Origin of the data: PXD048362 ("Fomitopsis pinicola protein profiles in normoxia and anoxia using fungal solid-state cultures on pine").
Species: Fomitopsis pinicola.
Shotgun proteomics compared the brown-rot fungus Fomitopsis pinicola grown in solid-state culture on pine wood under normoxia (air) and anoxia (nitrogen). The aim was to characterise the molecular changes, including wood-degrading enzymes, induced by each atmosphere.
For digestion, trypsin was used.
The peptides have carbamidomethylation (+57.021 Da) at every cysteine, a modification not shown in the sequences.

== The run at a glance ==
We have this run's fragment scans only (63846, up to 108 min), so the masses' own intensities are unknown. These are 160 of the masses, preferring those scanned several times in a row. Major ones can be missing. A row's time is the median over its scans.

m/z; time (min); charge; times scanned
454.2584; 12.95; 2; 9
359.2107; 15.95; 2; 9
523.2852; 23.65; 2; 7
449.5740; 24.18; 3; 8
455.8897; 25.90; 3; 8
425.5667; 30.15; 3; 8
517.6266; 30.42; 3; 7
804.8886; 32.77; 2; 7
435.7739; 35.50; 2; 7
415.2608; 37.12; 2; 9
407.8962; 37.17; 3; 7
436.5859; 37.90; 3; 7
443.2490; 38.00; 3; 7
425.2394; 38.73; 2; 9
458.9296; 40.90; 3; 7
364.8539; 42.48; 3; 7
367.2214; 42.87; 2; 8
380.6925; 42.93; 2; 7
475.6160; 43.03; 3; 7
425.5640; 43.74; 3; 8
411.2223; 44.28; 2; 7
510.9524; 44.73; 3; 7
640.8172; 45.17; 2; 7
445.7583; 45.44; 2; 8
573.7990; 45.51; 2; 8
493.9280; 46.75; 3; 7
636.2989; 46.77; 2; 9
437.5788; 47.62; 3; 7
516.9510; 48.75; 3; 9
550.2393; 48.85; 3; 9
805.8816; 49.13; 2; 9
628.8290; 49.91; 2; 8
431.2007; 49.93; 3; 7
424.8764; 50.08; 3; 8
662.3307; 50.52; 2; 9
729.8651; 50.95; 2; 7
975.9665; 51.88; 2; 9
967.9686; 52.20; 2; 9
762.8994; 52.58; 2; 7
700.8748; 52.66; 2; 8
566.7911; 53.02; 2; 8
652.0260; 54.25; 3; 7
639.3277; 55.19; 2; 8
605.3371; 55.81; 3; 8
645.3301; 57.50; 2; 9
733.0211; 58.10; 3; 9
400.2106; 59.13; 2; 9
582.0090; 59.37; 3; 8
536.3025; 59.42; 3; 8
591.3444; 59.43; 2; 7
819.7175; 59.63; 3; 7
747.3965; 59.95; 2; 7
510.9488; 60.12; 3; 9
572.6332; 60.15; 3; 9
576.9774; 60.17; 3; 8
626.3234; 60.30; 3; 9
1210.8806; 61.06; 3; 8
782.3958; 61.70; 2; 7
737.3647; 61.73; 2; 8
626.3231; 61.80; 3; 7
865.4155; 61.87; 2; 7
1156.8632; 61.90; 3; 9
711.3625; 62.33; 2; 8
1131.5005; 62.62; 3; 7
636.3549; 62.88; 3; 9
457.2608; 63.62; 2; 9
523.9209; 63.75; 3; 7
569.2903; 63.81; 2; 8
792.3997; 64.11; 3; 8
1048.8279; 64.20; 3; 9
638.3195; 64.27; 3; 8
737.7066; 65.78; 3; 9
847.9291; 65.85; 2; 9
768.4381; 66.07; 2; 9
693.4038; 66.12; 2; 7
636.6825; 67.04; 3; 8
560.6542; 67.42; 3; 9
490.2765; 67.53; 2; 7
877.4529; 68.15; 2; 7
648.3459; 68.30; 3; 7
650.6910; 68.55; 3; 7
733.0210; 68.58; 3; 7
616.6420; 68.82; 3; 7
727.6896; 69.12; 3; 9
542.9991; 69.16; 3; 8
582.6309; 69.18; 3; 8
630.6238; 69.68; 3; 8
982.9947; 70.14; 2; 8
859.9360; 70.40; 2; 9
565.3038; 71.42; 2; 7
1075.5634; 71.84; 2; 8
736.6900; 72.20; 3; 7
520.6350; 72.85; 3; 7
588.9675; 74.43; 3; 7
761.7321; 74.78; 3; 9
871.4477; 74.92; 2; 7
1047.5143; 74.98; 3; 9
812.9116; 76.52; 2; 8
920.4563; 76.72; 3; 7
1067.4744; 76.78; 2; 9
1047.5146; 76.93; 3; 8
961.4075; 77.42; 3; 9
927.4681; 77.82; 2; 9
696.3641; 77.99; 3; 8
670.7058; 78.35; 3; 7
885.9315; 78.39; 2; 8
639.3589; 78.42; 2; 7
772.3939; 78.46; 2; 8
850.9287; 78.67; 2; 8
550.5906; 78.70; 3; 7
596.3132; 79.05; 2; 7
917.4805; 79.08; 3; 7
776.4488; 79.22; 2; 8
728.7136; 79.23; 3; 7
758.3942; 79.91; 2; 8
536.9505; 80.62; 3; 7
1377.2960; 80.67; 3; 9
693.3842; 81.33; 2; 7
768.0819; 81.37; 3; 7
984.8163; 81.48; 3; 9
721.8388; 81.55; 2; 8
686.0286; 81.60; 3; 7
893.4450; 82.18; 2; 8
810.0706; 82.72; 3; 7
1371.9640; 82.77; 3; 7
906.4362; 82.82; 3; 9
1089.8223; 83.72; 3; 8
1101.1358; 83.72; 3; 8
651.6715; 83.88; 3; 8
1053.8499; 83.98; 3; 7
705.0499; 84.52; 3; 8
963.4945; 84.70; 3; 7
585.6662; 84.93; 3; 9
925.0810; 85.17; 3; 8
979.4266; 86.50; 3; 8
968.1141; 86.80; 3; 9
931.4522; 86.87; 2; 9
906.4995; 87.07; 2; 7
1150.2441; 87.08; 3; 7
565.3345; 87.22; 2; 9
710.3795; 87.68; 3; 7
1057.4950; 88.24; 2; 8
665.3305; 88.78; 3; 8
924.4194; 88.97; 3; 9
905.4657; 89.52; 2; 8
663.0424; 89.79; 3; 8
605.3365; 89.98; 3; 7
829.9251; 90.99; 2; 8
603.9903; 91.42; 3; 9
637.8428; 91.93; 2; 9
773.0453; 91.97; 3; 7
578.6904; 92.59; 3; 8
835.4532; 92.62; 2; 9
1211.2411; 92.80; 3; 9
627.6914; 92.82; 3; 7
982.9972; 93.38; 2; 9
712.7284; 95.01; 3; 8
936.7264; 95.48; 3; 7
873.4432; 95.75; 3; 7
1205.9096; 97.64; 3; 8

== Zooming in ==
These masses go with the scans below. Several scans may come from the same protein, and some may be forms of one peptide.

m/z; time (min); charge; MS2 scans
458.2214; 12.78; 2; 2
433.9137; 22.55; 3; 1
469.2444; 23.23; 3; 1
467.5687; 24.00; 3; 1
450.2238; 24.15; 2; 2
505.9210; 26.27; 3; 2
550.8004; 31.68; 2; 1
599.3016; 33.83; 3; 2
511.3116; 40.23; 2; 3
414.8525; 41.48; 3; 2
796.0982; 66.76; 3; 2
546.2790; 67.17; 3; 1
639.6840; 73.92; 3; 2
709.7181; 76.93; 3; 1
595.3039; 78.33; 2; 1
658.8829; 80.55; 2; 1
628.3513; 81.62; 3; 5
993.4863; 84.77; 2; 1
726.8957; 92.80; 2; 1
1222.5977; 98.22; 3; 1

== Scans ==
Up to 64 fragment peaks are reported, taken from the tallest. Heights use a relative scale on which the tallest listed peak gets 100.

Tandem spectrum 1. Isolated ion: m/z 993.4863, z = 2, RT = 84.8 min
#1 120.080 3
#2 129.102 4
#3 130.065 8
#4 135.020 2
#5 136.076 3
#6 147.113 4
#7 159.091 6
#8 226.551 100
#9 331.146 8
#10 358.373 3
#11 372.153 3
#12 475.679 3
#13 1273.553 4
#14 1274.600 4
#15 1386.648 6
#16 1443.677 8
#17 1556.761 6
Proposed peptide: AMQVIGLSDYEQSEIFR, probability 0.90
From: Myosin-1 (FOMPIDRAFT_1025302, S8FE74, Fomitopsis schrenkii)
Peak identities:
#1 120.080 3 <immonium F>
#2 129.102 4 <n/a>
#3 130.065 8 <n/a>
#4 135.020 2 <n/a>
#5 136.076 3 <immonium Y>
#6 147.113 4 <n/a>
#7 159.091 6 <n/a>
#8 226.551 100 <n/a>
#9 331.146 8 <b3>
#10 358.373 3 <n/a>
#11 372.153 3 <n/a>
#12 475.679 3 <n/a>
#13 1273.553 4 <y10>
#14 1274.600 4 <n/a>
#15 1386.648 6 <y11>
#16 1443.677 8 <y12>
#17 1556.761 6 <y13>

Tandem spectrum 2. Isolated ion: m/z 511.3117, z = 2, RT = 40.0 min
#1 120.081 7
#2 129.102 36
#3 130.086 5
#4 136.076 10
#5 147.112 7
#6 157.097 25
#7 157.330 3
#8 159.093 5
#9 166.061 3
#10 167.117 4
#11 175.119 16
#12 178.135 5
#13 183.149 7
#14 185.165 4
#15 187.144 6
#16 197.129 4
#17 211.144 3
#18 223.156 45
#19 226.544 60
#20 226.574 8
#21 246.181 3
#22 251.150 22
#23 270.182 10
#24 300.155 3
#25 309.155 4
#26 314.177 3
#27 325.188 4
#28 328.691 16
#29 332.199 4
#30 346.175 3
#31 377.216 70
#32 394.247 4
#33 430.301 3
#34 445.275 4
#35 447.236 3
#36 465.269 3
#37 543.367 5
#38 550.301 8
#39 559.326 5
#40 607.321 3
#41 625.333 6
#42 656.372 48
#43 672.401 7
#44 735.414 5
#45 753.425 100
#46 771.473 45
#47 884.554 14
Proposed peptide: HIVEALLAR, probability 0.99
From: 3-beta hydroxysteroid dehydrogenase/isomerase domain-containing protein (FOMPIDRAFT_1032342, S8DV93, Fomitopsis schrenkii)
Peak identities:
#1 120.081 7 <n/a>
#2 129.102 36 <n/a>
#3 130.086 5 <n/a>
#4 136.076 10 <n/a>
#5 147.112 7 <n/a>
#6 157.097 25 <n/a>
#7 157.330 3 <n/a>
#8 159.093 5 <n/a>
#9 166.061 3 <n/a>
#10 167.117 4 <n/a>
#11 175.119 16 <y1>
#12 178.135 5 <n/a>
#13 183.149 7 <n/a>
#14 185.165 4 <n/a>
#15 187.144 6 <n/a>
#16 197.129 4 <n/a>
#17 211.144 3 <n/a>
#18 223.156 45 <a2>
#19 226.544 60 <n/a>
#20 226.574 8 <n/a>
#21 246.181 3 <n/a>
#22 251.150 22 <b2>
#23 270.182 10 <n/a>
#24 300.155 3 <int. VEA>
#25 309.155 4 <n/a>
#26 314.177 3 <n/a>
#27 325.188 4 <n/a>
#28 328.691 16 <n/a>
#29 332.199 4 <b6²⁺>
#30 346.175 3 <n/a>
#31 377.216 70 <n/a>
#32 394.247 4 <n/a>
#33 430.301 3 <n/a>
#34 445.275 4 <n/a>
#35 447.236 3 <n/a>
#36 465.269 3 <n/a>
#37 543.367 5 <y5>
#38 550.301 8 <b5>
#39 559.326 5 <n/a>
#40 607.321 3 <n/a>
#41 625.333 6 <n/a>
#42 656.372 48 <n/a>
#43 672.401 7 <y6>
#44 735.414 5 <n/a>
#45 753.425 100 <n/a>
#46 771.473 45 <y7>
#47 884.554 14 <y8>
Further peaks fit a co-eluting peptide: GVLPPNLQGK (2+), giving y1 147.112, b2 157.097, b3 270.182, y4 445.275, y6 656.372, y7 753.425

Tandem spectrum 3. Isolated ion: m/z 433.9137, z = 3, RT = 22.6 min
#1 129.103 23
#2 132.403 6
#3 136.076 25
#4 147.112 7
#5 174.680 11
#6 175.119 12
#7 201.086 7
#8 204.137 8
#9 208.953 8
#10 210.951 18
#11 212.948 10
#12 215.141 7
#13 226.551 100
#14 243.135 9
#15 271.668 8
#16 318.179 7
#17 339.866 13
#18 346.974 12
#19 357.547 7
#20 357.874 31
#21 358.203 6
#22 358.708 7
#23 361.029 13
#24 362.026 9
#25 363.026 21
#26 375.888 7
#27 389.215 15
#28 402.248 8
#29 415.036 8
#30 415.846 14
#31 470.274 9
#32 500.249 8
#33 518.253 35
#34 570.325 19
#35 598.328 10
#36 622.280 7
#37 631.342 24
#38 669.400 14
Proposed peptide: AKAEGIVLEANGK, probability 0.99
From: 3-beta hydroxysteroid dehydrogenase/isomerase domain-containing protein (FOMPIDRAFT_1032342, S8DV93, Fomitopsis schrenkii)
Peak identities:
#1 129.103 23 <y1-H2O>
#2 132.403 6 <n/a>
#3 136.076 25 <n/a>
#4 147.112 7 <y1>
#5 174.680 11 <n/a>
#6 175.119 12 <n/a>
#7 201.086 7 <n/a>
#8 204.137 8 <y2>
#9 208.953 8 <n/a>
#10 210.951 18 <n/a>
#11 212.948 10 <n/a>
#12 215.141 7 <n/a>
#13 226.551 100 <n/a>
#14 243.135 9 <n/a>
#15 271.668 8 <n/a>
#16 318.179 7 <y3>
#17 339.866 13 <n/a>
#18 346.974 12 <n/a>
#19 357.547 7 <n/a>
#20 357.874 31 <n/a>
#21 358.203 6 <n/a>
#22 358.708 7 <n/a>
#23 361.029 13 <n/a>
#24 362.026 9 <n/a>
#25 363.026 21 <n/a>
#26 375.888 7 <n/a>
#27 389.215 15 <y4>
#28 402.248 8 <n/a>
#29 415.036 8 <n/a>
#30 415.846 14 <n/a>
#31 470.274 9 <n/a>
#32 500.249 8 <y5-H2O>
#33 518.253 35 <y5>
#34 570.325 19 <b6>
#35 598.328 10 <n/a>
#36 622.280 7 <n/a>
#37 631.342 24 <y6>
#38 669.400 14 <b7>

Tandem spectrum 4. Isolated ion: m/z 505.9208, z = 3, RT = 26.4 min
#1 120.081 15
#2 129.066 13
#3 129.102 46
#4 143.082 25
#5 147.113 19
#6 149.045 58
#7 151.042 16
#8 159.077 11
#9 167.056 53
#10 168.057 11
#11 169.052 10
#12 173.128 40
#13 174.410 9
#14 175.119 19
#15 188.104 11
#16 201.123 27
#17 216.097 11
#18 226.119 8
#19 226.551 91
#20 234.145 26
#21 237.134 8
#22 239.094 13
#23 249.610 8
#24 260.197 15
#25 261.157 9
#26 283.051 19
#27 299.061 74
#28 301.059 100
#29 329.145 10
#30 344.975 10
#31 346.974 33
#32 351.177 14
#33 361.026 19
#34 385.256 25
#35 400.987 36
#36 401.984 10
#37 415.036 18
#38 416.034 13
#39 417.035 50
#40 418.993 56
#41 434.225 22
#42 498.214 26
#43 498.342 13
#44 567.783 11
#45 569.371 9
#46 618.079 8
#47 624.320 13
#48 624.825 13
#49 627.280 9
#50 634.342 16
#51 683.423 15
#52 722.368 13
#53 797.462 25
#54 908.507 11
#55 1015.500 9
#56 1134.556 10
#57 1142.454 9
Proposed peptide: HVNM[+15.9949]LDGVTVAESK, probability 0.90
From: Large ribosomal subunit protein uL6 alpha-beta domain-containing protein (FOMPIDRAFT_1022295, S8EFF2, Fomitopsis schrenkii)
Peak identities:
#1 120.081 15 <n/a>
#2 129.066 13 <n/a>
#3 129.102 46 <y1-H2O>
#4 143.082 25 <n/a>
#5 147.113 19 <y1>
#6 149.045 58 <n/a>
#7 151.042 16 <n/a>
#8 159.077 11 <n/a>
#9 167.056 53 <n/a>
#10 168.057 11 <n/a>
#11 169.052 10 <n/a>
#12 173.128 40 <n/a>
#13 174.410 9 <n/a>
#14 175.119 19 <n/a>
#15 188.104 11 <n/a>
#16 201.123 27 <n/a>
#17 216.097 11 <n/a>
#18 226.119 8 <n/a>
#19 226.551 91 <n/a>
#20 234.145 26 <y2>
#21 237.134 8 <b2>
#22 239.094 13 <n/a>
#23 249.610 8 <b4²⁺>
#24 260.197 15 <n/a>
#25 261.157 9 <n/a>
#26 283.051 19 <n/a>
#27 299.061 74 <n/a>
#28 301.059 100 <n/a>
#29 329.145 10 <n/a>
#30 344.975 10 <n/a>
#31 346.974 33 <n/a>
#32 351.177 14 <b3>
#33 361.026 19 <n/a>
#34 385.256 25 <n/a>
#35 400.987 36 <n/a>
#36 401.984 10 <n/a>
#37 415.036 18 <n/a>
#38 416.034 13 <n/a>
#39 417.035 50 <n/a>
#40 418.993 56 <n/a>
#41 434.225 22 <y4>
#42 498.214 26 <b4>
#43 498.342 13 <n/a>
#44 567.783 11 <n/a>
#45 569.371 9 <n/a>
#46 618.079 8 <n/a>
#47 624.320 13 <n/a>
#48 624.825 13 <n/a>
#49 627.280 9 <n/a>
#50 634.342 16 <y6>
#51 683.423 15 <n/a>
#52 722.368 13 <n/a>
#53 797.462 25 <n/a>
#54 908.507 11 <n/a>
#55 1015.500 9 <n/a>
#56 1134.556 10 <n/a>
#57 1142.454 9 <n/a>
Further peaks fit a co-eluting peptide: NTNNALPLR (2+), giving y1 175.119, b2 216.097, y3 385.256, y4 498.342, y6 683.423, y7 797.462

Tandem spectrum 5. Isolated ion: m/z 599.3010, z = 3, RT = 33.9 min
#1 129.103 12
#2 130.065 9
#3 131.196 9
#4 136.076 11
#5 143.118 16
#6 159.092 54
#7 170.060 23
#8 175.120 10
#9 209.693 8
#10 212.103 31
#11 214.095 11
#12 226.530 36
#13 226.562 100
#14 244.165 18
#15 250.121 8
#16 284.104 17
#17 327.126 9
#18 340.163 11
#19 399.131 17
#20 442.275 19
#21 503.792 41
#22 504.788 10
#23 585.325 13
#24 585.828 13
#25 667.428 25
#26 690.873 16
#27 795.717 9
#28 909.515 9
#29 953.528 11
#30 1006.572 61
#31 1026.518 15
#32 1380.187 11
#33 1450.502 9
Proposed peptide: WNDPNYPGNAPKPAVR, probability 0.90
From: 3-beta hydroxysteroid dehydrogenase/isomerase domain-containing protein (FOMPIDRAFT_1032342, S8DV93, Fomitopsis schrenkii)
Peak identities:
#1 129.103 12 <n/a>
#2 130.065 9 <n/a>
#3 131.196 9 <n/a>
#4 136.076 11 <immonium Y>
#5 143.118 16 <n/a>
#6 159.092 54 <immonium W>
#7 170.060 23 <n/a>
#8 175.120 10 <y1>
#9 209.693 8 <n/a>
#10 212.103 31 <int. PN>
#11 214.095 11 <n/a>
#12 226.530 36 <n/a>
#13 226.562 100 <n/a>
#14 244.165 18 <n/a>
#15 250.121 8 <n/a>
#16 284.104 17 <b2-NH3>
#17 327.126 9 <n/a>
#18 340.163 11 <int. PGNA>
#19 399.131 17 <b3-NH3>
#20 442.275 19 <y4>
#21 503.792 41 <y10²⁺>
#22 504.788 10 <n/a>
#23 585.325 13 <y11²⁺>
#24 585.828 13 <y11²⁺+i>
#25 667.428 25 <y6>
#26 690.873 16 <y13²⁺>
#27 795.717 9 <n/a>
#28 909.515 9 <y9>
#29 953.528 11 <n/a>
#30 1006.572 61 <y10>
#31 1026.518 15 <n/a>
#32 1380.187 11 <n/a>
#33 1450.502 9 <n/a>

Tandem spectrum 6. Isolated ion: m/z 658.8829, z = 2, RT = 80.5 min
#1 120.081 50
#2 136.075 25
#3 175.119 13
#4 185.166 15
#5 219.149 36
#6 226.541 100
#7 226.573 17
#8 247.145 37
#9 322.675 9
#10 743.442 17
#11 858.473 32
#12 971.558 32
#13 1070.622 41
Proposed peptide: FVVLDDAVLVAR, probability 0.90
From: Exocyst complex component EXO84 (FOMPIDRAFT_1037724, S8DXP4, Fomitopsis schrenkii)
Peak identities:
#1 120.081 50 <immonium F>
#2 136.075 25 <n/a>
#3 175.119 13 <y1>
#4 185.166 15 <n/a>
#5 219.149 36 <a2>
#6 226.541 100 <n/a>
#7 226.573 17 <n/a>
#8 247.145 37 <b2>
#9 322.675 9 <n/a>
#10 743.442 17 <y7>
#11 858.473 32 <y8>
#12 971.558 32 <y9>
#13 1070.622 41 <y10>

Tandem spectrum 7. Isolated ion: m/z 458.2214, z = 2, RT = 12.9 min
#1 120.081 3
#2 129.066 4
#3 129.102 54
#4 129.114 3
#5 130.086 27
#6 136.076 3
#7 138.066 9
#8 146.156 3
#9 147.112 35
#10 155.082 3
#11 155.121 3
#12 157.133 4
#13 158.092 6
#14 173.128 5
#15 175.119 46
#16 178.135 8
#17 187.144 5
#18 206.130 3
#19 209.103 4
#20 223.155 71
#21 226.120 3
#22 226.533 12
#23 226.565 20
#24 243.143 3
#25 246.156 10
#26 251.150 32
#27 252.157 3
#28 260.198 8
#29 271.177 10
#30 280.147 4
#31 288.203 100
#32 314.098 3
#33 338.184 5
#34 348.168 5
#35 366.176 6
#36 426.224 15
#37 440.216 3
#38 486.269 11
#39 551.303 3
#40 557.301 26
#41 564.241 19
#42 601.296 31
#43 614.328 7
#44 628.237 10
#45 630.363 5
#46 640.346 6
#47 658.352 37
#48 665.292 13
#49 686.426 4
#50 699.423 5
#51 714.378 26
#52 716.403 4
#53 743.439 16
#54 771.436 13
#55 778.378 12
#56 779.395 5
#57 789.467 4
Proposed peptide: HIDM[+15.9949]DIR, probability 0.99
From: Large ribosomal subunit protein uL6 alpha-beta domain-containing protein (FOMPIDRAFT_1022295, S8EFF2, Fomitopsis schrenkii)
Peak identities:
#1 120.081 3 <n/a>
#2 129.066 4 <n/a>
#3 129.102 54 <n/a>
#4 129.114 3 <immonium R>
#5 130.086 27 <n/a>
#6 136.076 3 <n/a>
#7 138.066 9 <n/a>
#8 146.156 3 <n/a>
#9 147.112 35 <n/a>
#10 155.082 3 <n/a>
#11 155.121 3 <n/a>
#12 157.133 4 <n/a>
#13 158.092 6 <y1-NH3>
#14 173.128 5 <n/a>
#15 175.119 46 <y1>
#16 178.135 8 <n/a>
#17 187.144 5 <n/a>
#18 206.130 3 <n/a>
#19 209.103 4 <n/a>
#20 223.155 71 <a2>
#21 226.120 3 <n/a>
#22 226.533 12 <n/a>
#23 226.565 20 <n/a>
#24 243.143 3 <n/a>
#25 246.156 10 <n/a>
#26 251.150 32 <b2>
#27 252.157 3 <n/a>
#28 260.198 8 <n/a>
#29 271.177 10 <y2-NH3>
#30 280.147 4 <n/a>
#31 288.203 100 <y2>
#32 314.098 3 <n/a>
#33 338.184 5 <a3>
#34 348.168 5 <b3-H2O>
#35 366.176 6 <b3>
#36 426.224 15 <parent-CH4SO²⁺>
#37 440.216 3 <n/a>
#38 486.269 11 <y4-CH4SO>
#39 551.303 3 <n/a>
#40 557.301 26 <n/a>
#41 564.241 19 <b5-CH4SO>
#42 601.296 31 <y5-CH4SO>
#43 614.328 7 <n/a>
#44 628.237 10 <b5>
#45 630.363 5 <n/a>
#46 640.346 6 <n/a>
#47 658.352 37 <n/a>
#48 665.292 13 <y5>
#49 686.426 4 <n/a>
#50 699.423 5 <n/a>
#51 714.378 26 <y6-CH4SO>
#52 716.403 4 <n/a>
#53 743.439 16 <n/a>
#54 771.436 13 <n/a>
#55 778.378 12 <y6>
#56 779.395 5 <n/a>
#57 789.467 4 <n/a>

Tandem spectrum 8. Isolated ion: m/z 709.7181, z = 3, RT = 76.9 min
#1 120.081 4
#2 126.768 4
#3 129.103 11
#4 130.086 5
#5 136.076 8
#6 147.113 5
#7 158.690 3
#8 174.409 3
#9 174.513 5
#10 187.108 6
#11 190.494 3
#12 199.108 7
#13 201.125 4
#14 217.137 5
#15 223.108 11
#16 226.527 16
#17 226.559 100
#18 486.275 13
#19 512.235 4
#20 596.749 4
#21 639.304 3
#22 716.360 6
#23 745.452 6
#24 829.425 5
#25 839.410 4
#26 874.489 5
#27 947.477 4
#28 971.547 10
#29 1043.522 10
Proposed peptide: DVLKTEELDIPEGVEVTIK, probability 0.45; DVIKTEELDIPEGVEVTIK, probability 0.45
From: Large ribosomal subunit protein uL6 alpha-beta domain-containing protein (FOMPIDRAFT_1022295, S8EFF2, Fomitopsis schrenkii)
Peak identities (best match):
#1 120.081 4 <n/a>
#2 126.768 4 <n/a>
#3 129.103 11 <y1-H2O>
#4 130.086 5 <y1-NH3>
#5 136.076 8 <n/a>
#6 147.113 5 <y1>
#7 158.690 3 <n/a>
#8 174.409 3 <n/a>
#9 174.513 5 <n/a>
#10 187.108 6 <a2>
#11 190.494 3 <n/a>
#12 199.108 7 <n/a>
#13 201.125 4 <n/a>
#14 217.137 5 <n/a>
#15 223.108 11 <n/a>
#16 226.527 16 <n/a>
#17 226.559 100 <n/a>
#18 486.275 13 <y9²⁺>
#19 512.235 4 <int. PEGVE>
#20 596.749 4 <n/a>
#21 639.304 3 <n/a>
#22 716.360 6 <n/a>
#23 745.452 6 <y7>
#24 829.425 5 <n/a>
#25 839.410 4 <n/a>
#26 874.489 5 <y8>
#27 947.477 4 <n/a>
#28 971.547 10 <y9>
#29 1043.522 10 <b9>

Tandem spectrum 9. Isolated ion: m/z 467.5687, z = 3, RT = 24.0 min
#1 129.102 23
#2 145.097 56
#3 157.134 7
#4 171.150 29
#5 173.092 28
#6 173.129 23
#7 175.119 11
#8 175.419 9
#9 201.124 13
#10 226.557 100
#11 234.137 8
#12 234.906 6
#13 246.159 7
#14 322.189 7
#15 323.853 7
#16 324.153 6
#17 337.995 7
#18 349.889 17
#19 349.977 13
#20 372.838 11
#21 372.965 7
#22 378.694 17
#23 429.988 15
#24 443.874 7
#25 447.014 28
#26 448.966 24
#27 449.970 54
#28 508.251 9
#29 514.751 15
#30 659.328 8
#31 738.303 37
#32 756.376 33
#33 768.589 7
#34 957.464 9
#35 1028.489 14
Proposed peptide: TASLASNPHFEAR, probability 0.99
From: Myosin-1 (FOMPIDRAFT_1025302, S8FE74, Fomitopsis schrenkii)
Peak identities:
#1 129.102 23 <n/a>
#2 145.097 56 <a2>
#3 157.134 7 <n/a>
#4 171.150 29 <n/a>
#5 173.092 28 <b2>
#6 173.129 23 <n/a>
#7 175.119 11 <y1>
#8 175.419 9 <n/a>
#9 201.124 13 <n/a>
#10 226.557 100 <n/a>
#11 234.137 8 <n/a>
#12 234.906 6 <n/a>
#13 246.159 7 <y2>
#14 322.189 7 <n/a>
#15 323.853 7 <n/a>
#16 324.153 6 <n/a>
#17 337.995 7 <n/a>
#18 349.889 17 <n/a>
#19 349.977 13 <n/a>
#20 372.838 11 <n/a>
#21 372.965 7 <n/a>
#22 378.694 17 <y6²⁺>
#23 429.988 15 <n/a>
#24 443.874 7 <n/a>
#25 447.014 28 <n/a>
#26 448.966 24 <n/a>
#27 449.970 54 <n/a>
#28 508.251 9 <n/a>
#29 514.751 15 <y9²⁺>
#30 659.328 8 <y5>
#31 738.303 37 <n/a>
#32 756.376 33 <y6>
#33 768.589 7 <n/a>
#34 957.464 9 <y8>
#35 1028.489 14 <y9>

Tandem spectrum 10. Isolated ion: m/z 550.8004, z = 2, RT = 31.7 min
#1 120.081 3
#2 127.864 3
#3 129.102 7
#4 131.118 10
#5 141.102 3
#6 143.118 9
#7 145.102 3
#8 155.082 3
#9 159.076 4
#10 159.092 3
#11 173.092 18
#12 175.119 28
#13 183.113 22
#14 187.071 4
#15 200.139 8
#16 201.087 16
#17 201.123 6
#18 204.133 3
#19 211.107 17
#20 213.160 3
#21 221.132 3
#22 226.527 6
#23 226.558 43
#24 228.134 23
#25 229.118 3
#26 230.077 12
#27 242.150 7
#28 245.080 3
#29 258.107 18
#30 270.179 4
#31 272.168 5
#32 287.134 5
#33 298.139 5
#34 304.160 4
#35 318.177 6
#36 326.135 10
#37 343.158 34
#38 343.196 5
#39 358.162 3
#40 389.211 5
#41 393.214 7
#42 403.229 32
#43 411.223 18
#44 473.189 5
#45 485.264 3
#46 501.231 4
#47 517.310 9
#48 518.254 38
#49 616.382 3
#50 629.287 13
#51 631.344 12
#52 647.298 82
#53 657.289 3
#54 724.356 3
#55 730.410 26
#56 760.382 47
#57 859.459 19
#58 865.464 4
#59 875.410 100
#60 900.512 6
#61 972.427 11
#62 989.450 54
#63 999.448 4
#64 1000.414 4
Against scan 3, the neutral mass is about 199.13 Da lighter. Recurring here: that scan's y2, y3, y4, y5 and y6.
Proposed peptide: AEGIVLEANGK, probability 0.99
From: 3-beta hydroxysteroid dehydrogenase/isomerase domain-containing protein (FOMPIDRAFT_1032342, S8DV93, Fomitopsis schrenkii)
Peak identities:
#1 120.081 3 <n/a>
#2 127.864 3 <n/a>
#3 129.102 7 <y1-H2O>
#4 131.118 10 <n/a>
#5 141.102 3 <n/a>
#6 143.118 9 <n/a>
#7 145.102 3 <n/a>
#8 155.082 3 <n/a>
#9 159.076 4 <n/a>
#10 159.092 3 <n/a>
#11 173.092 18 <a2>
#12 175.119 28 <n/a>
#13 183.113 22 <n/a>
#14 187.071 4 <n/a>
#15 200.139 8 <n/a>
#16 201.087 16 <b2>
#17 201.123 6 <n/a>
#18 204.133 3 <y2>
#19 211.107 17 <n/a>
#20 213.160 3 <n/a>
#21 221.132 3 <n/a>
#22 226.527 6 <n/a>
#23 226.558 43 <n/a>
#24 228.134 23 <n/a>
#25 229.118 3 <n/a>
#26 230.077 12 <n/a>
#27 242.150 7 <n/a>
#28 245.080 3 <n/a>
#29 258.107 18 <b3>
#30 270.179 4 <n/a>
#31 272.168 5 <n/a>
#32 287.134 5 <n/a>
#33 298.139 5 <n/a>
#34 304.160 4 <n/a>
#35 318.177 6 <y3>
#36 326.135 10 <n/a>
#37 343.158 34 <n/a>
#38 343.196 5 <n/a>
#39 358.162 3 <n/a>
#40 389.211 5 <y4>
#41 393.214 7 <n/a>
#42 403.229 32 <n/a>
#43 411.223 18 <n/a>
#44 473.189 5 <n/a>
#45 485.264 3 <n/a>
#46 501.231 4 <y5-NH3>
#47 517.310 9 <n/a>
#48 518.254 38 <y5>
#49 616.382 3 <n/a>
#50 629.287 13 <n/a>
#51 631.344 12 <y6>
#52 647.298 82 <n/a>
#53 657.289 3 <n/a>
#54 724.356 3 <n/a>
#55 730.410 26 <y7>
#56 760.382 47 <n/a>
#57 859.459 19 <n/a>
#58 865.464 4 <n/a>
#59 875.410 100 <n/a>
#60 900.512 6 <y9>
#61 972.427 11 <n/a>
#62 989.450 54 <n/a>
#63 999.448 4 <n/a>
#64 1000.414 4 <n/a>
Further peaks fit a co-eluting peptide: LNDIEDVER (2+), giving y1 175.119, b2 228.134, y2 304.160, b3 343.158, y3 403.229, y5 647.298, y6 760.382, y7 875.410, y8 989.450

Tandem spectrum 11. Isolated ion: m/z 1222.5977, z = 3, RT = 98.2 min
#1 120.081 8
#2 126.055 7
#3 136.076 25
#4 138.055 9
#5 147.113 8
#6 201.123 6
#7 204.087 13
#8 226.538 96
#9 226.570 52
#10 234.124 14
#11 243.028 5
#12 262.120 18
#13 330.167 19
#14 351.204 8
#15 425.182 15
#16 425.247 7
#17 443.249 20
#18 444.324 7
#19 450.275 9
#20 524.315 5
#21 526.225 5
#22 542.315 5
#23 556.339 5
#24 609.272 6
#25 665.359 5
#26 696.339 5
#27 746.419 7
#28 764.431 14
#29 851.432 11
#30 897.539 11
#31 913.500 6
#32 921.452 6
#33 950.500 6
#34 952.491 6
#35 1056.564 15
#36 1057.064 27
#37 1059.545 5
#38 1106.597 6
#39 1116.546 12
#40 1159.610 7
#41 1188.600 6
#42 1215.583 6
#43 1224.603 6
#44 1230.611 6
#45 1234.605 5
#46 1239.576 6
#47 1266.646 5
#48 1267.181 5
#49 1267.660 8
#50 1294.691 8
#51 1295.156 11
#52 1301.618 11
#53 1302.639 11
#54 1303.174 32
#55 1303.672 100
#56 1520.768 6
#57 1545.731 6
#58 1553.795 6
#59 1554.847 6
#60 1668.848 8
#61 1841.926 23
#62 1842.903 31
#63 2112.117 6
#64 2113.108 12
Proposed peptide: NFYTTGESYAGTYVPYIANHIYENPGALDLALK, probability 0.90
From: Carboxypeptidase (FOMPIDRAFT_1055219, S8DL78, Fomitopsis schrenkii)
Peak identities:
#1 120.081 8 <immonium F>
#2 126.055 7 <n/a>
#3 136.076 25 <immonium Y>
#4 138.055 9 <n/a>
#5 147.113 8 <y1>
#6 201.123 6 <n/a>
#7 204.087 13 <n/a>
#8 226.538 96 <n/a>
#9 226.570 52 <n/a>
#10 234.124 14 <a2>
#11 243.028 5 <n/a>
#12 262.120 18 <b2>
#13 330.167 19 <n/a>
#14 351.204 8 <n/a>
#15 425.182 15 <b3>
#16 425.247 7 <n/a>
#17 443.249 20 <n/a>
#18 444.324 7 <y4>
#19 450.275 9 <n/a>
#20 524.315 5 <n/a>
#21 526.225 5 <b4>
#22 542.315 5 <y5-NH3>
#23 556.339 5 <n/a>
#24 609.272 6 <b5-H2O>
#25 665.359 5 <n/a>
#26 696.339 5 <n/a>
#27 746.419 7 <n/a>
#28 764.431 14 <n/a>
#29 851.432 11 <n/a>
#30 897.539 11 <y9>
#31 913.500 6 <n/a>
#32 921.452 6 <n/a>
#33 950.500 6 <n/a>
#34 952.491 6 <n/a>
#35 1056.564 15 <y19²⁺>
#36 1057.064 27 <y19²⁺+i>
#37 1059.545 5 <n/a>
#38 1106.597 6 <n/a>
#39 1116.546 12 <n/a>
#40 1159.610 7 <n/a>
#41 1188.600 6 <n/a>
#42 1215.583 6 <n/a>
#43 1224.603 6 <n/a>
#44 1230.611 6 <n/a>
#45 1234.605 5 <n/a>
#46 1239.576 6 <n/a>
#47 1266.646 5 <y23²⁺>
#48 1267.181 5 <n/a>
#49 1267.660 8 <n/a>
#50 1294.691 8 <n/a>
#51 1295.156 11 <n/a>
#52 1301.618 11 <n/a>
#53 1302.639 11 <n/a>
#54 1303.174 32 <n/a>
#55 1303.672 100 <y12>
#56 1520.768 6 <n/a>
#57 1545.731 6 <b28-NH3²⁺>
#58 1553.795 6 <n/a>
#59 1554.847 6 <n/a>
#60 1668.848 8 <n/a>
#61 1841.926 23 <n/a>
#62 1842.903 31 <n/a>
#63 2112.117 6 <y19>
#64 2113.108 12 <y19+i>

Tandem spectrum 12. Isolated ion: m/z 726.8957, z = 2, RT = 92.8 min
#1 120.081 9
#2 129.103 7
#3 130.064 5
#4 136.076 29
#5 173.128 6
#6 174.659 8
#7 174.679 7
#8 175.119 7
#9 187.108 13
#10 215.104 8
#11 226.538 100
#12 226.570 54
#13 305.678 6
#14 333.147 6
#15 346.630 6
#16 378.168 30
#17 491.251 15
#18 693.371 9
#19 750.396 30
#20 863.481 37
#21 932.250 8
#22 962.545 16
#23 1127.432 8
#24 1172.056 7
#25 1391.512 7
Proposed peptide: DVYLVIGGSGFLGR, probability 0.99
From: 3-beta hydroxysteroid dehydrogenase/isomerase domain-containing protein (FOMPIDRAFT_1032342, S8DV93, Fomitopsis schrenkii)
Peak identities:
#1 120.081 9 <immonium F>
#2 129.103 7 <n/a>
#3 130.064 5 <n/a>
#4 136.076 29 <immonium Y>
#5 173.128 6 <n/a>
#6 174.659 8 <n/a>
#7 174.679 7 <n/a>
#8 175.119 7 <y1>
#9 187.108 13 <a2>
#10 215.104 8 <b2>
#11 226.538 100 <n/a>
#12 226.570 54 <n/a>
#13 305.678 6 <n/a>
#14 333.147 6 <n/a>
#15 346.630 6 <n/a>
#16 378.168 30 <b3>
#17 491.251 15 <b4>
#18 693.371 9 <y7>
#19 750.396 30 <y8>
#20 863.481 37 <y9>
#21 932.250 8 <n/a>
#22 962.545 16 <y10>
#23 1127.432 8 <n/a>
#24 1172.056 7 <n/a>
#25 1391.512 7 <n/a>

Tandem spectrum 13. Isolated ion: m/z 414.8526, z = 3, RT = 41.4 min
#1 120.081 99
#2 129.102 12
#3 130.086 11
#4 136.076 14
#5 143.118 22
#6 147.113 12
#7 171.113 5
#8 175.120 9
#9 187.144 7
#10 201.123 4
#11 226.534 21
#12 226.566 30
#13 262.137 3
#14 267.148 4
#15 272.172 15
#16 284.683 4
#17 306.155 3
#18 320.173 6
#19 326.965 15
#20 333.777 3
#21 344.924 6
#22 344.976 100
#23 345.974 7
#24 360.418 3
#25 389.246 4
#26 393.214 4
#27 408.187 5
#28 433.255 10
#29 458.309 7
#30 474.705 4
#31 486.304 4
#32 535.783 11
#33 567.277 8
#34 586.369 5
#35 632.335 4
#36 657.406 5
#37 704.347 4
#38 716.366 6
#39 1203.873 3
Proposed peptide: FFDEHFGTDK, probability 0.99
From: 3-beta hydroxysteroid dehydrogenase/isomerase domain-containing protein (FOMPIDRAFT_1032342, S8DV93, Fomitopsis schrenkii)
Peak identities:
#1 120.081 99 <immonium F>
#2 129.102 12 <y1-H2O>
#3 130.086 11 <y1-NH3>
#4 136.076 14 <n/a>
#5 143.118 22 <n/a>
#6 147.113 12 <y1>
#7 171.113 5 <n/a>
#8 175.120 9 <n/a>
#9 187.144 7 <n/a>
#10 201.123 4 <n/a>
#11 226.534 21 <n/a>
#12 226.566 30 <n/a>
#13 262.137 3 <y2>
#14 267.148 4 <a2>
#15 272.172 15 <n/a>
#16 284.683 4 <n/a>
#17 306.155 3 <n/a>
#18 320.173 6 <n/a>
#19 326.965 15 <n/a>
#20 333.777 3 <n/a>
#21 344.924 6 <n/a>
#22 344.976 100 <n/a>
#23 345.974 7 <n/a>
#24 360.418 3 <n/a>
#25 389.246 4 <n/a>
#26 393.214 4 <n/a>
#27 408.187 5 <y7-H2O²⁺>
#28 433.255 10 <n/a>
#29 458.309 7 <n/a>
#30 474.705 4 <y8²⁺>
#31 486.304 4 <n/a>
#32 535.783 11 <n/a>
#33 567.277 8 <y5>
#34 586.369 5 <n/a>
#35 632.335 4 <n/a>
#36 657.406 5 <n/a>
#37 704.347 4 <y6>
#38 716.366 6 <n/a>
#39 1203.873 3 <n/a>

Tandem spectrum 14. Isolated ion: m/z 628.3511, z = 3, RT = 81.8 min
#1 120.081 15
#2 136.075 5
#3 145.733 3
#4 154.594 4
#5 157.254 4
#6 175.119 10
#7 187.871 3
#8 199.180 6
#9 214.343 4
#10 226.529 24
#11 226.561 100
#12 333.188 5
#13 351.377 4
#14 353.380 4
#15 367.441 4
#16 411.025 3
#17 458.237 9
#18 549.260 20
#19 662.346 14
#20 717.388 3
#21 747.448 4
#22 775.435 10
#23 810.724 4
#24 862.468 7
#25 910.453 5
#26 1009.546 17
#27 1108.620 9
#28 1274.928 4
Proposed peptide: AVVVHGLADFVLISEGTR, probability 0.90
From: Carboxypeptidase (FOMPIDRAFT_1055219, S8DL78, Fomitopsis schrenkii)
Peak identities:
#1 120.081 15 <immonium F>
#2 136.075 5 <n/a>
#3 145.733 3 <n/a>
#4 154.594 4 <n/a>
#5 157.254 4 <n/a>
#6 175.119 10 <y1>
#7 187.871 3 <n/a>
#8 199.180 6 <n/a>
#9 214.343 4 <n/a>
#10 226.529 24 <n/a>
#11 226.561 100 <n/a>
#12 333.188 5 <y3>
#13 351.377 4 <n/a>
#14 353.380 4 <n/a>
#15 367.441 4 <n/a>
#16 411.025 3 <n/a>
#17 458.237 9 <n/a>
#18 549.260 20 <y5>
#19 662.346 14 <y6>
#20 717.388 3 <n/a>
#21 747.448 4 <b8>
#22 775.435 10 <y7>
#23 810.724 4 <n/a>
#24 862.468 7 <b9>
#25 910.453 5 <n/a>
#26 1009.546 17 <b10>
#27 1108.620 9 <b11>
#28 1274.928 4 <n/a>

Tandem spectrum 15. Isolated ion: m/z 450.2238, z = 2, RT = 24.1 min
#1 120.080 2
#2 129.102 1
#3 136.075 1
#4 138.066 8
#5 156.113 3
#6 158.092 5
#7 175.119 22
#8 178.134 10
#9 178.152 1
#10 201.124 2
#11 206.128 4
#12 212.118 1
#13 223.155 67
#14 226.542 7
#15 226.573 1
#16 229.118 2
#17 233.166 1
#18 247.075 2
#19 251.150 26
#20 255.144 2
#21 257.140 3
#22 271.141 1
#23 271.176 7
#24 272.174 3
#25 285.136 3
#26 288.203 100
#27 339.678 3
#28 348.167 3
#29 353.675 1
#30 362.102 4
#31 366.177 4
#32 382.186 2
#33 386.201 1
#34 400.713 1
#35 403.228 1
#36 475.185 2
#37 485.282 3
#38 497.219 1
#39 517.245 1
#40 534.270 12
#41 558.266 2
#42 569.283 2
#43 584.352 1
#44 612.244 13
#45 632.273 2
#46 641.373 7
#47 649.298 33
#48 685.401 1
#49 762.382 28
Against scan 7, the neutral mass is about 16.00 Da lighter. Recurring here: that scan's b2, b3, y1 and y2. Shifted by that mass: scan 7's b5 to 612.244, y5 to 649.298, y6 to 762.382.
Proposed peptide: HIDMDIR, probability 0.99
From: Large ribosomal subunit protein uL6 alpha-beta domain-containing protein (FOMPIDRAFT_1022295, S8EFF2, Fomitopsis schrenkii)
Peak identities:
#1 120.080 2 <n/a>
#2 129.102 1 <n/a>
#3 136.075 1 <n/a>
#4 138.066 8 <n/a>
#5 156.113 3 <n/a>
#6 158.092 5 <y1-NH3>
#7 175.119 22 <y1>
#8 178.134 10 <n/a>
#9 178.152 1 <n/a>
#10 201.124 2 <int. ID-CO>
#11 206.128 4 <n/a>
#12 212.118 1 <n/a>
#13 223.155 67 <a2>
#14 226.542 7 <n/a>
#15 226.573 1 <n/a>
#16 229.118 2 <int. ID>
#17 233.166 1 <n/a>
#18 247.075 2 <int. DM>
#19 251.150 26 <b2>
#20 255.144 2 <n/a>
#21 257.140 3 <n/a>
#22 271.141 1 <n/a>
#23 271.176 7 <y2-NH3>
#24 272.174 3 <n/a>
#25 285.136 3 <n/a>
#26 288.203 100 <y2>
#27 339.678 3 <n/a>
#28 348.167 3 <b3-H2O>
#29 353.675 1 <n/a>
#30 362.102 4 <int. DMD>
#31 366.177 4 <b3>
#32 382.186 2 <n/a>
#33 386.201 1 <y3-NH3>
#34 400.713 1 <n/a>
#35 403.228 1 <y3>
#36 475.185 2 <int. IDMD>
#37 485.282 3 <n/a>
#38 497.219 1 <b4>
#39 517.245 1 <y4-NH3>
#40 534.270 12 <y4>
#41 558.266 2 <n/a>
#42 569.283 2 <n/a>
#43 584.352 1 <n/a>
#44 612.244 13 <b5>
#45 632.273 2 <y5-NH3>
#46 641.373 7 <n/a>
#47 649.298 33 <y5>
#48 685.401 1 <n/a>
#49 762.382 28 <y6>
Further peaks fit a co-eluting peptide: HFLNGHGVNVPR (3+), giving y2 272.174, b2 285.136, y4 485.282, b5 569.283, y5 584.352, y6 641.373

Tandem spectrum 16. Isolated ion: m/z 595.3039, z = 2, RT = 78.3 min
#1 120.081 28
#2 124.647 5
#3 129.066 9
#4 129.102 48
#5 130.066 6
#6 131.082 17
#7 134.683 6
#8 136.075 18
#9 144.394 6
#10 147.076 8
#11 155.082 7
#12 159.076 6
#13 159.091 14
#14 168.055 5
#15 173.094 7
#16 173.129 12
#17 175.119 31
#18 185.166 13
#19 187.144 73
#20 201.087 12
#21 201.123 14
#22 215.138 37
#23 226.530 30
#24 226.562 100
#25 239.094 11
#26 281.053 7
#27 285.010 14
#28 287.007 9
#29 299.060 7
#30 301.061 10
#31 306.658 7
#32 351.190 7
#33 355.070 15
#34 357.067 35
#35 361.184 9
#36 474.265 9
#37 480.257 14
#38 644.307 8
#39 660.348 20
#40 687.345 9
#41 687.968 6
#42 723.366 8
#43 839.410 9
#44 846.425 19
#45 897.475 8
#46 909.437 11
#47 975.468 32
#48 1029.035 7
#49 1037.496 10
Proposed peptide: TLEWWIADR, probability 0.99
From: 3-beta hydroxysteroid dehydrogenase/isomerase domain-containing protein (FOMPIDRAFT_1032342, S8DV93, Fomitopsis schrenkii)
Peak identities:
#1 120.081 28 <n/a>
#2 124.647 5 <n/a>
#3 129.066 9 <n/a>
#4 129.102 48 <n/a>
#5 130.066 6 <n/a>
#6 131.082 17 <n/a>
#7 134.683 6 <n/a>
#8 136.075 18 <n/a>
#9 144.394 6 <n/a>
#10 147.076 8 <n/a>
#11 155.082 7 <n/a>
#12 159.076 6 <n/a>
#13 159.091 14 <immonium W>
#14 168.055 5 <n/a>
#15 173.094 7 <n/a>
#16 173.129 12 <n/a>
#17 175.119 31 <y1>
#18 185.166 13 <n/a>
#19 187.144 73 <a2>
#20 201.087 12 <n/a>
#21 201.123 14 <n/a>
#22 215.138 37 <b2>
#23 226.530 30 <n/a>
#24 226.562 100 <n/a>
#25 239.094 11 <n/a>
#26 281.053 7 <n/a>
#27 285.010 14 <n/a>
#28 287.007 9 <n/a>
#29 299.060 7 <n/a>
#30 301.061 10 <n/a>
#31 306.658 7 <n/a>
#32 351.190 7 <n/a>
#33 355.070 15 <n/a>
#34 357.067 35 <n/a>
#35 361.184 9 <y3>
#36 474.265 9 <y4>
#37 480.257 14 <n/a>
#38 644.307 8 <n/a>
#39 660.348 20 <y5>
#40 687.345 9 <n/a>
#41 687.968 6 <n/a>
#42 723.366 8 <n/a>
#43 839.410 9 <n/a>
#44 846.425 19 <y6>
#45 897.475 8 <n/a>
#46 909.437 11 <n/a>
#47 975.468 32 <y7>
#48 1029.035 7 <n/a>
#49 1037.496 10 <n/a>

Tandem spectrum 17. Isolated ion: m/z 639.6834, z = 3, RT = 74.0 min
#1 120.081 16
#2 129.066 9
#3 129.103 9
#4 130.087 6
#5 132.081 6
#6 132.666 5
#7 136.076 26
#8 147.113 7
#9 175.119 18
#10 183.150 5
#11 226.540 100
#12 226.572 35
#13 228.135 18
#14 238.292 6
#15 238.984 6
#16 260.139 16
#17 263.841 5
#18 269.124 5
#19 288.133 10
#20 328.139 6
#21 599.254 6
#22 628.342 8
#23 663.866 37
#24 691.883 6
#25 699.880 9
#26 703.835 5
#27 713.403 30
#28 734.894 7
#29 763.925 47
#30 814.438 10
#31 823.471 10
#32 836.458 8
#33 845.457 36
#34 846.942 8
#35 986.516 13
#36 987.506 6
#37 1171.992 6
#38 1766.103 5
Proposed peptide: GGLYTVALRPAGLFGPGDR, probability 0.90
From: 3-beta hydroxysteroid dehydrogenase/isomerase domain-containing protein (FOMPIDRAFT_1032342, S8DV93, Fomitopsis schrenkii)
Peak identities:
#1 120.081 16 <immonium F>
#2 129.066 9 <int. AG>
#3 129.103 9 <n/a>
#4 130.087 6 <n/a>
#5 132.081 6 <n/a>
#6 132.666 5 <n/a>
#7 136.076 26 <immonium Y>
#8 147.113 7 <n/a>
#9 175.119 18 <y1>
#10 183.150 5 <n/a>
#11 226.540 100 <n/a>
#12 226.572 35 <n/a>
#13 228.135 18 <b3>
#14 238.292 6 <n/a>
#15 238.984 6 <n/a>
#16 260.139 16 <n/a>
#17 263.841 5 <n/a>
#18 269.124 5 <n/a>
#19 288.133 10 <n/a>
#20 328.139 6 <n/a>
#21 599.254 6 <n/a>
#22 628.342 8 <y12²⁺>
#23 663.866 37 <y13²⁺>
#24 691.883 6 <n/a>
#25 699.880 9 <n/a>
#26 703.835 5 <n/a>
#27 713.403 30 <y14²⁺>
#28 734.894 7 <n/a>
#29 763.925 47 <y15²⁺>
#30 814.438 10 <n/a>
#31 823.471 10 <n/a>
#32 836.458 8 <y16-H2O²⁺>
#33 845.457 36 <y16²⁺>
#34 846.942 8 <n/a>
#35 986.516 13 <y10>
#36 987.506 6 <n/a>
#37 1171.992 6 <n/a>
#38 1766.103 5 <n/a>

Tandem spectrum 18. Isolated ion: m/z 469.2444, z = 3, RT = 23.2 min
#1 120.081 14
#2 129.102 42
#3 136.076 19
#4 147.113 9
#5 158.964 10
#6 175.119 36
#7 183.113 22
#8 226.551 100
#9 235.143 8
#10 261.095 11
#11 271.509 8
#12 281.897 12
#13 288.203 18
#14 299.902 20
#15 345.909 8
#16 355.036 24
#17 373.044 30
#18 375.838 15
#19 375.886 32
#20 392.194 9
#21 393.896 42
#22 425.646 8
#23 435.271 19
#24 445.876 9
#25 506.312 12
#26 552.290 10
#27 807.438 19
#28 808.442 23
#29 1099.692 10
Proposed peptide: unidentified

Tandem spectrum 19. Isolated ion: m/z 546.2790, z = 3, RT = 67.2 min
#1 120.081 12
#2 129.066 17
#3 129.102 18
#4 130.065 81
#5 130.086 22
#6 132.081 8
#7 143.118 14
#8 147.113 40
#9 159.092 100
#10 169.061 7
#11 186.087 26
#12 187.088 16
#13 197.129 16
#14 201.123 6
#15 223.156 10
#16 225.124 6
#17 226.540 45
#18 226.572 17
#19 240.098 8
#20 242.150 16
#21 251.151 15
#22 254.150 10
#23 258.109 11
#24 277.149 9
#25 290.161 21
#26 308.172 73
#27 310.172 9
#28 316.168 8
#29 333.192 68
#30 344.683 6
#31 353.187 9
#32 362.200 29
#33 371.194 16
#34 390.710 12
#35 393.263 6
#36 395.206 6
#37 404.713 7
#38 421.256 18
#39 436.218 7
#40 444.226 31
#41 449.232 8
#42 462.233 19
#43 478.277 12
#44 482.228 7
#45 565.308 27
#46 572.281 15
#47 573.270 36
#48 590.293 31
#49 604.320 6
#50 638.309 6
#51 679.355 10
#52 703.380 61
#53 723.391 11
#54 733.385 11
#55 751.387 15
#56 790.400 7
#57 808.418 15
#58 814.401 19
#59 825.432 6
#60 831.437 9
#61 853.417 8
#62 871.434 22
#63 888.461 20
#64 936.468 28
Proposed peptide: no reliable match
Seems to contain ions of: GIHIGSWGQLQEWK (3+), giving y1 147.113, b3 308.172, y2 333.192, b4 421.256, y3 462.233, b5 478.277, b6 565.308, y4 590.293, y5 703.380, b7 751.387, y6 831.437, y7 888.461, b9 936.468

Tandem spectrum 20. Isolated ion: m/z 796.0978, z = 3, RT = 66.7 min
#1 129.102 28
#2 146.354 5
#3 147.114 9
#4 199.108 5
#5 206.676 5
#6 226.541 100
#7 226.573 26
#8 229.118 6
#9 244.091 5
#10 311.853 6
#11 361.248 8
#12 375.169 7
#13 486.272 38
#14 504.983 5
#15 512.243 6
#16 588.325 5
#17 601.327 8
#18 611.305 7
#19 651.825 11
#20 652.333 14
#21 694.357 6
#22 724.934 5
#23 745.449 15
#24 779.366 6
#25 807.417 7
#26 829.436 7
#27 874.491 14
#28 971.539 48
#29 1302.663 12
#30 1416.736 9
Proposed peptide: MKDVLKTEELDIPEGVEVTIK, probability 0.45; MKDVIKTEELDIPEGVEVTIK, probability 0.45
From: Large ribosomal subunit protein uL6 alpha-beta domain-containing protein (FOMPIDRAFT_1022295, S8EFF2, Fomitopsis schrenkii)
Peak identities (best match):
#1 129.102 28 <y1-H2O>
#2 146.354 5 <n/a>
#3 147.114 9 <y1>
#4 199.108 5 <n/a>
#5 206.676 5 <n/a>
#6 226.541 100 <n/a>
#7 226.573 26 <n/a>
#8 229.118 6 <n/a>
#9 244.091 5 <n/a>
#10 311.853 6 <n/a>
#11 361.248 8 <y3>
#12 375.169 7 <b3>
#13 486.272 38 <y9²⁺>
#14 504.983 5 <n/a>
#15 512.243 6 <n/a>
#16 588.325 5 <n/a>
#17 601.327 8 <n/a>
#18 611.305 7 <int. PEGVEV>
#19 651.825 11 <b11²⁺>
#20 652.333 14 <b11²⁺+i>
#21 694.357 6 <n/a>
#22 724.934 5 <n/a>
#23 745.449 15 <y7>
#24 779.366 6 <n/a>
#25 807.417 7 <n/a>
#26 829.436 7 <n/a>
#27 874.491 14 <y8>
#28 971.539 48 <y9>
#29 1302.663 12 <b11>
#30 1416.736 9 <n/a>

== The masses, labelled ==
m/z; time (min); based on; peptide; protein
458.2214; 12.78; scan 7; HIDM[+15.9949]DIR; Large ribosomal subunit protein uL6 alpha-beta domain-containing protein (S8EFF2)
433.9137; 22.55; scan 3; AKAEGIVLEANGK; 3-beta hydroxysteroid dehydrogenase/isomerase domain-containing protein (S8DV93)
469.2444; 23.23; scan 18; unknown; -
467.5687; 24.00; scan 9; TASLASNPHFEAR; Myosin-1 (S8FE74)
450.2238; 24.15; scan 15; HIDMDIR; Large ribosomal subunit protein uL6 alpha-beta domain-containing protein (S8EFF2)
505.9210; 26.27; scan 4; HVNM[+15.9949]LDGVTVAESK; Large ribosomal subunit protein uL6 alpha-beta domain-containing protein (S8EFF2)
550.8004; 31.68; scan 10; AEGIVLEANGK; 3-beta hydroxysteroid dehydrogenase/isomerase domain-containing protein (S8DV93)
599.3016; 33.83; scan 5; WNDPNYPGNAPKPAVR; 3-beta hydroxysteroid dehydrogenase/isomerase domain-containing protein (S8DV93)
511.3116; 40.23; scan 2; HIVEALLAR; 3-beta hydroxysteroid dehydrogenase/isomerase domain-containing protein (S8DV93)
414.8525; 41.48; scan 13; FFDEHFGTDK; 3-beta hydroxysteroid dehydrogenase/isomerase domain-containing protein (S8DV93)
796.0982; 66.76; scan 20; MKDVLKTEELDIPEGVEVTIK (I or L uncertain); Large ribosomal subunit protein uL6 alpha-beta domain-containing protein (S8EFF2)
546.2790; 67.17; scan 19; unknown; -
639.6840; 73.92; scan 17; GGLYTVALRPAGLFGPGDR; 3-beta hydroxysteroid dehydrogenase/isomerase domain-containing protein (S8DV93)
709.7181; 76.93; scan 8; DVLKTEELDIPEGVEVTIK (I or L uncertain); Large ribosomal subunit protein uL6 alpha-beta domain-containing protein (S8EFF2)
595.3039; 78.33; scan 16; TLEWWIADR; 3-beta hydroxysteroid dehydrogenase/isomerase domain-containing protein (S8DV93)
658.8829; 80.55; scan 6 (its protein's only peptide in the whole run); FVVLDDAVLVAR; Exocyst complex component EXO84 (S8DXP4) (rests on one peptide)
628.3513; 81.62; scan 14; AVVVHGLADFVLISEGTR; Carboxypeptidase (S8DL78)
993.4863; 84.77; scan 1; AMQVIGLSDYEQSEIFR; Myosin-1 (S8FE74)
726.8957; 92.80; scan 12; DVYLVIGGSGFLGR; 3-beta hydroxysteroid dehydrogenase/isomerase domain-containing protein (S8DV93)
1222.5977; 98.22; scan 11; NFYTTGESYAGTYVPYIANHIYENPGALDLALK; Carboxypeptidase (S8DL78)

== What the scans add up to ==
- Scans 1 and 9: 2 peptides of Myosin-1 (FOMPIDRAFT_1025302, S8FE74, Fomitopsis schrenkii). These scans cover residues 281-297 and 507-519 of its 1287 residues.
- Scans 2, 3, 5, 10, 12, 13, 16 and 17: 8 peptides of 3-beta hydroxysteroid dehydrogenase/isomerase domain-containing protein (FOMPIDRAFT_1032342, S8DV93, Fomitopsis schrenkii). These scans cover residues 7-29, 146-177, 278-293, 339-348 and 419-427 of its 433 residues.
- Scans 4, 7, 8, 15 and 20: 4 peptides of Large ribosomal subunit protein uL6 alpha-beta domain-containing protein (FOMPIDRAFT_1022295, S8EFF2, Fomitopsis schrenkii). These scans cover residues 1-21, 40-46 and 125-138 of its 190 residues.
- Scans 11 and 14: 2 peptides of Carboxypeptidase (FOMPIDRAFT_1055219, S8DL78, Fomitopsis schrenkii). These scans cover residues 214-246 and 424-441 of its 530 residues.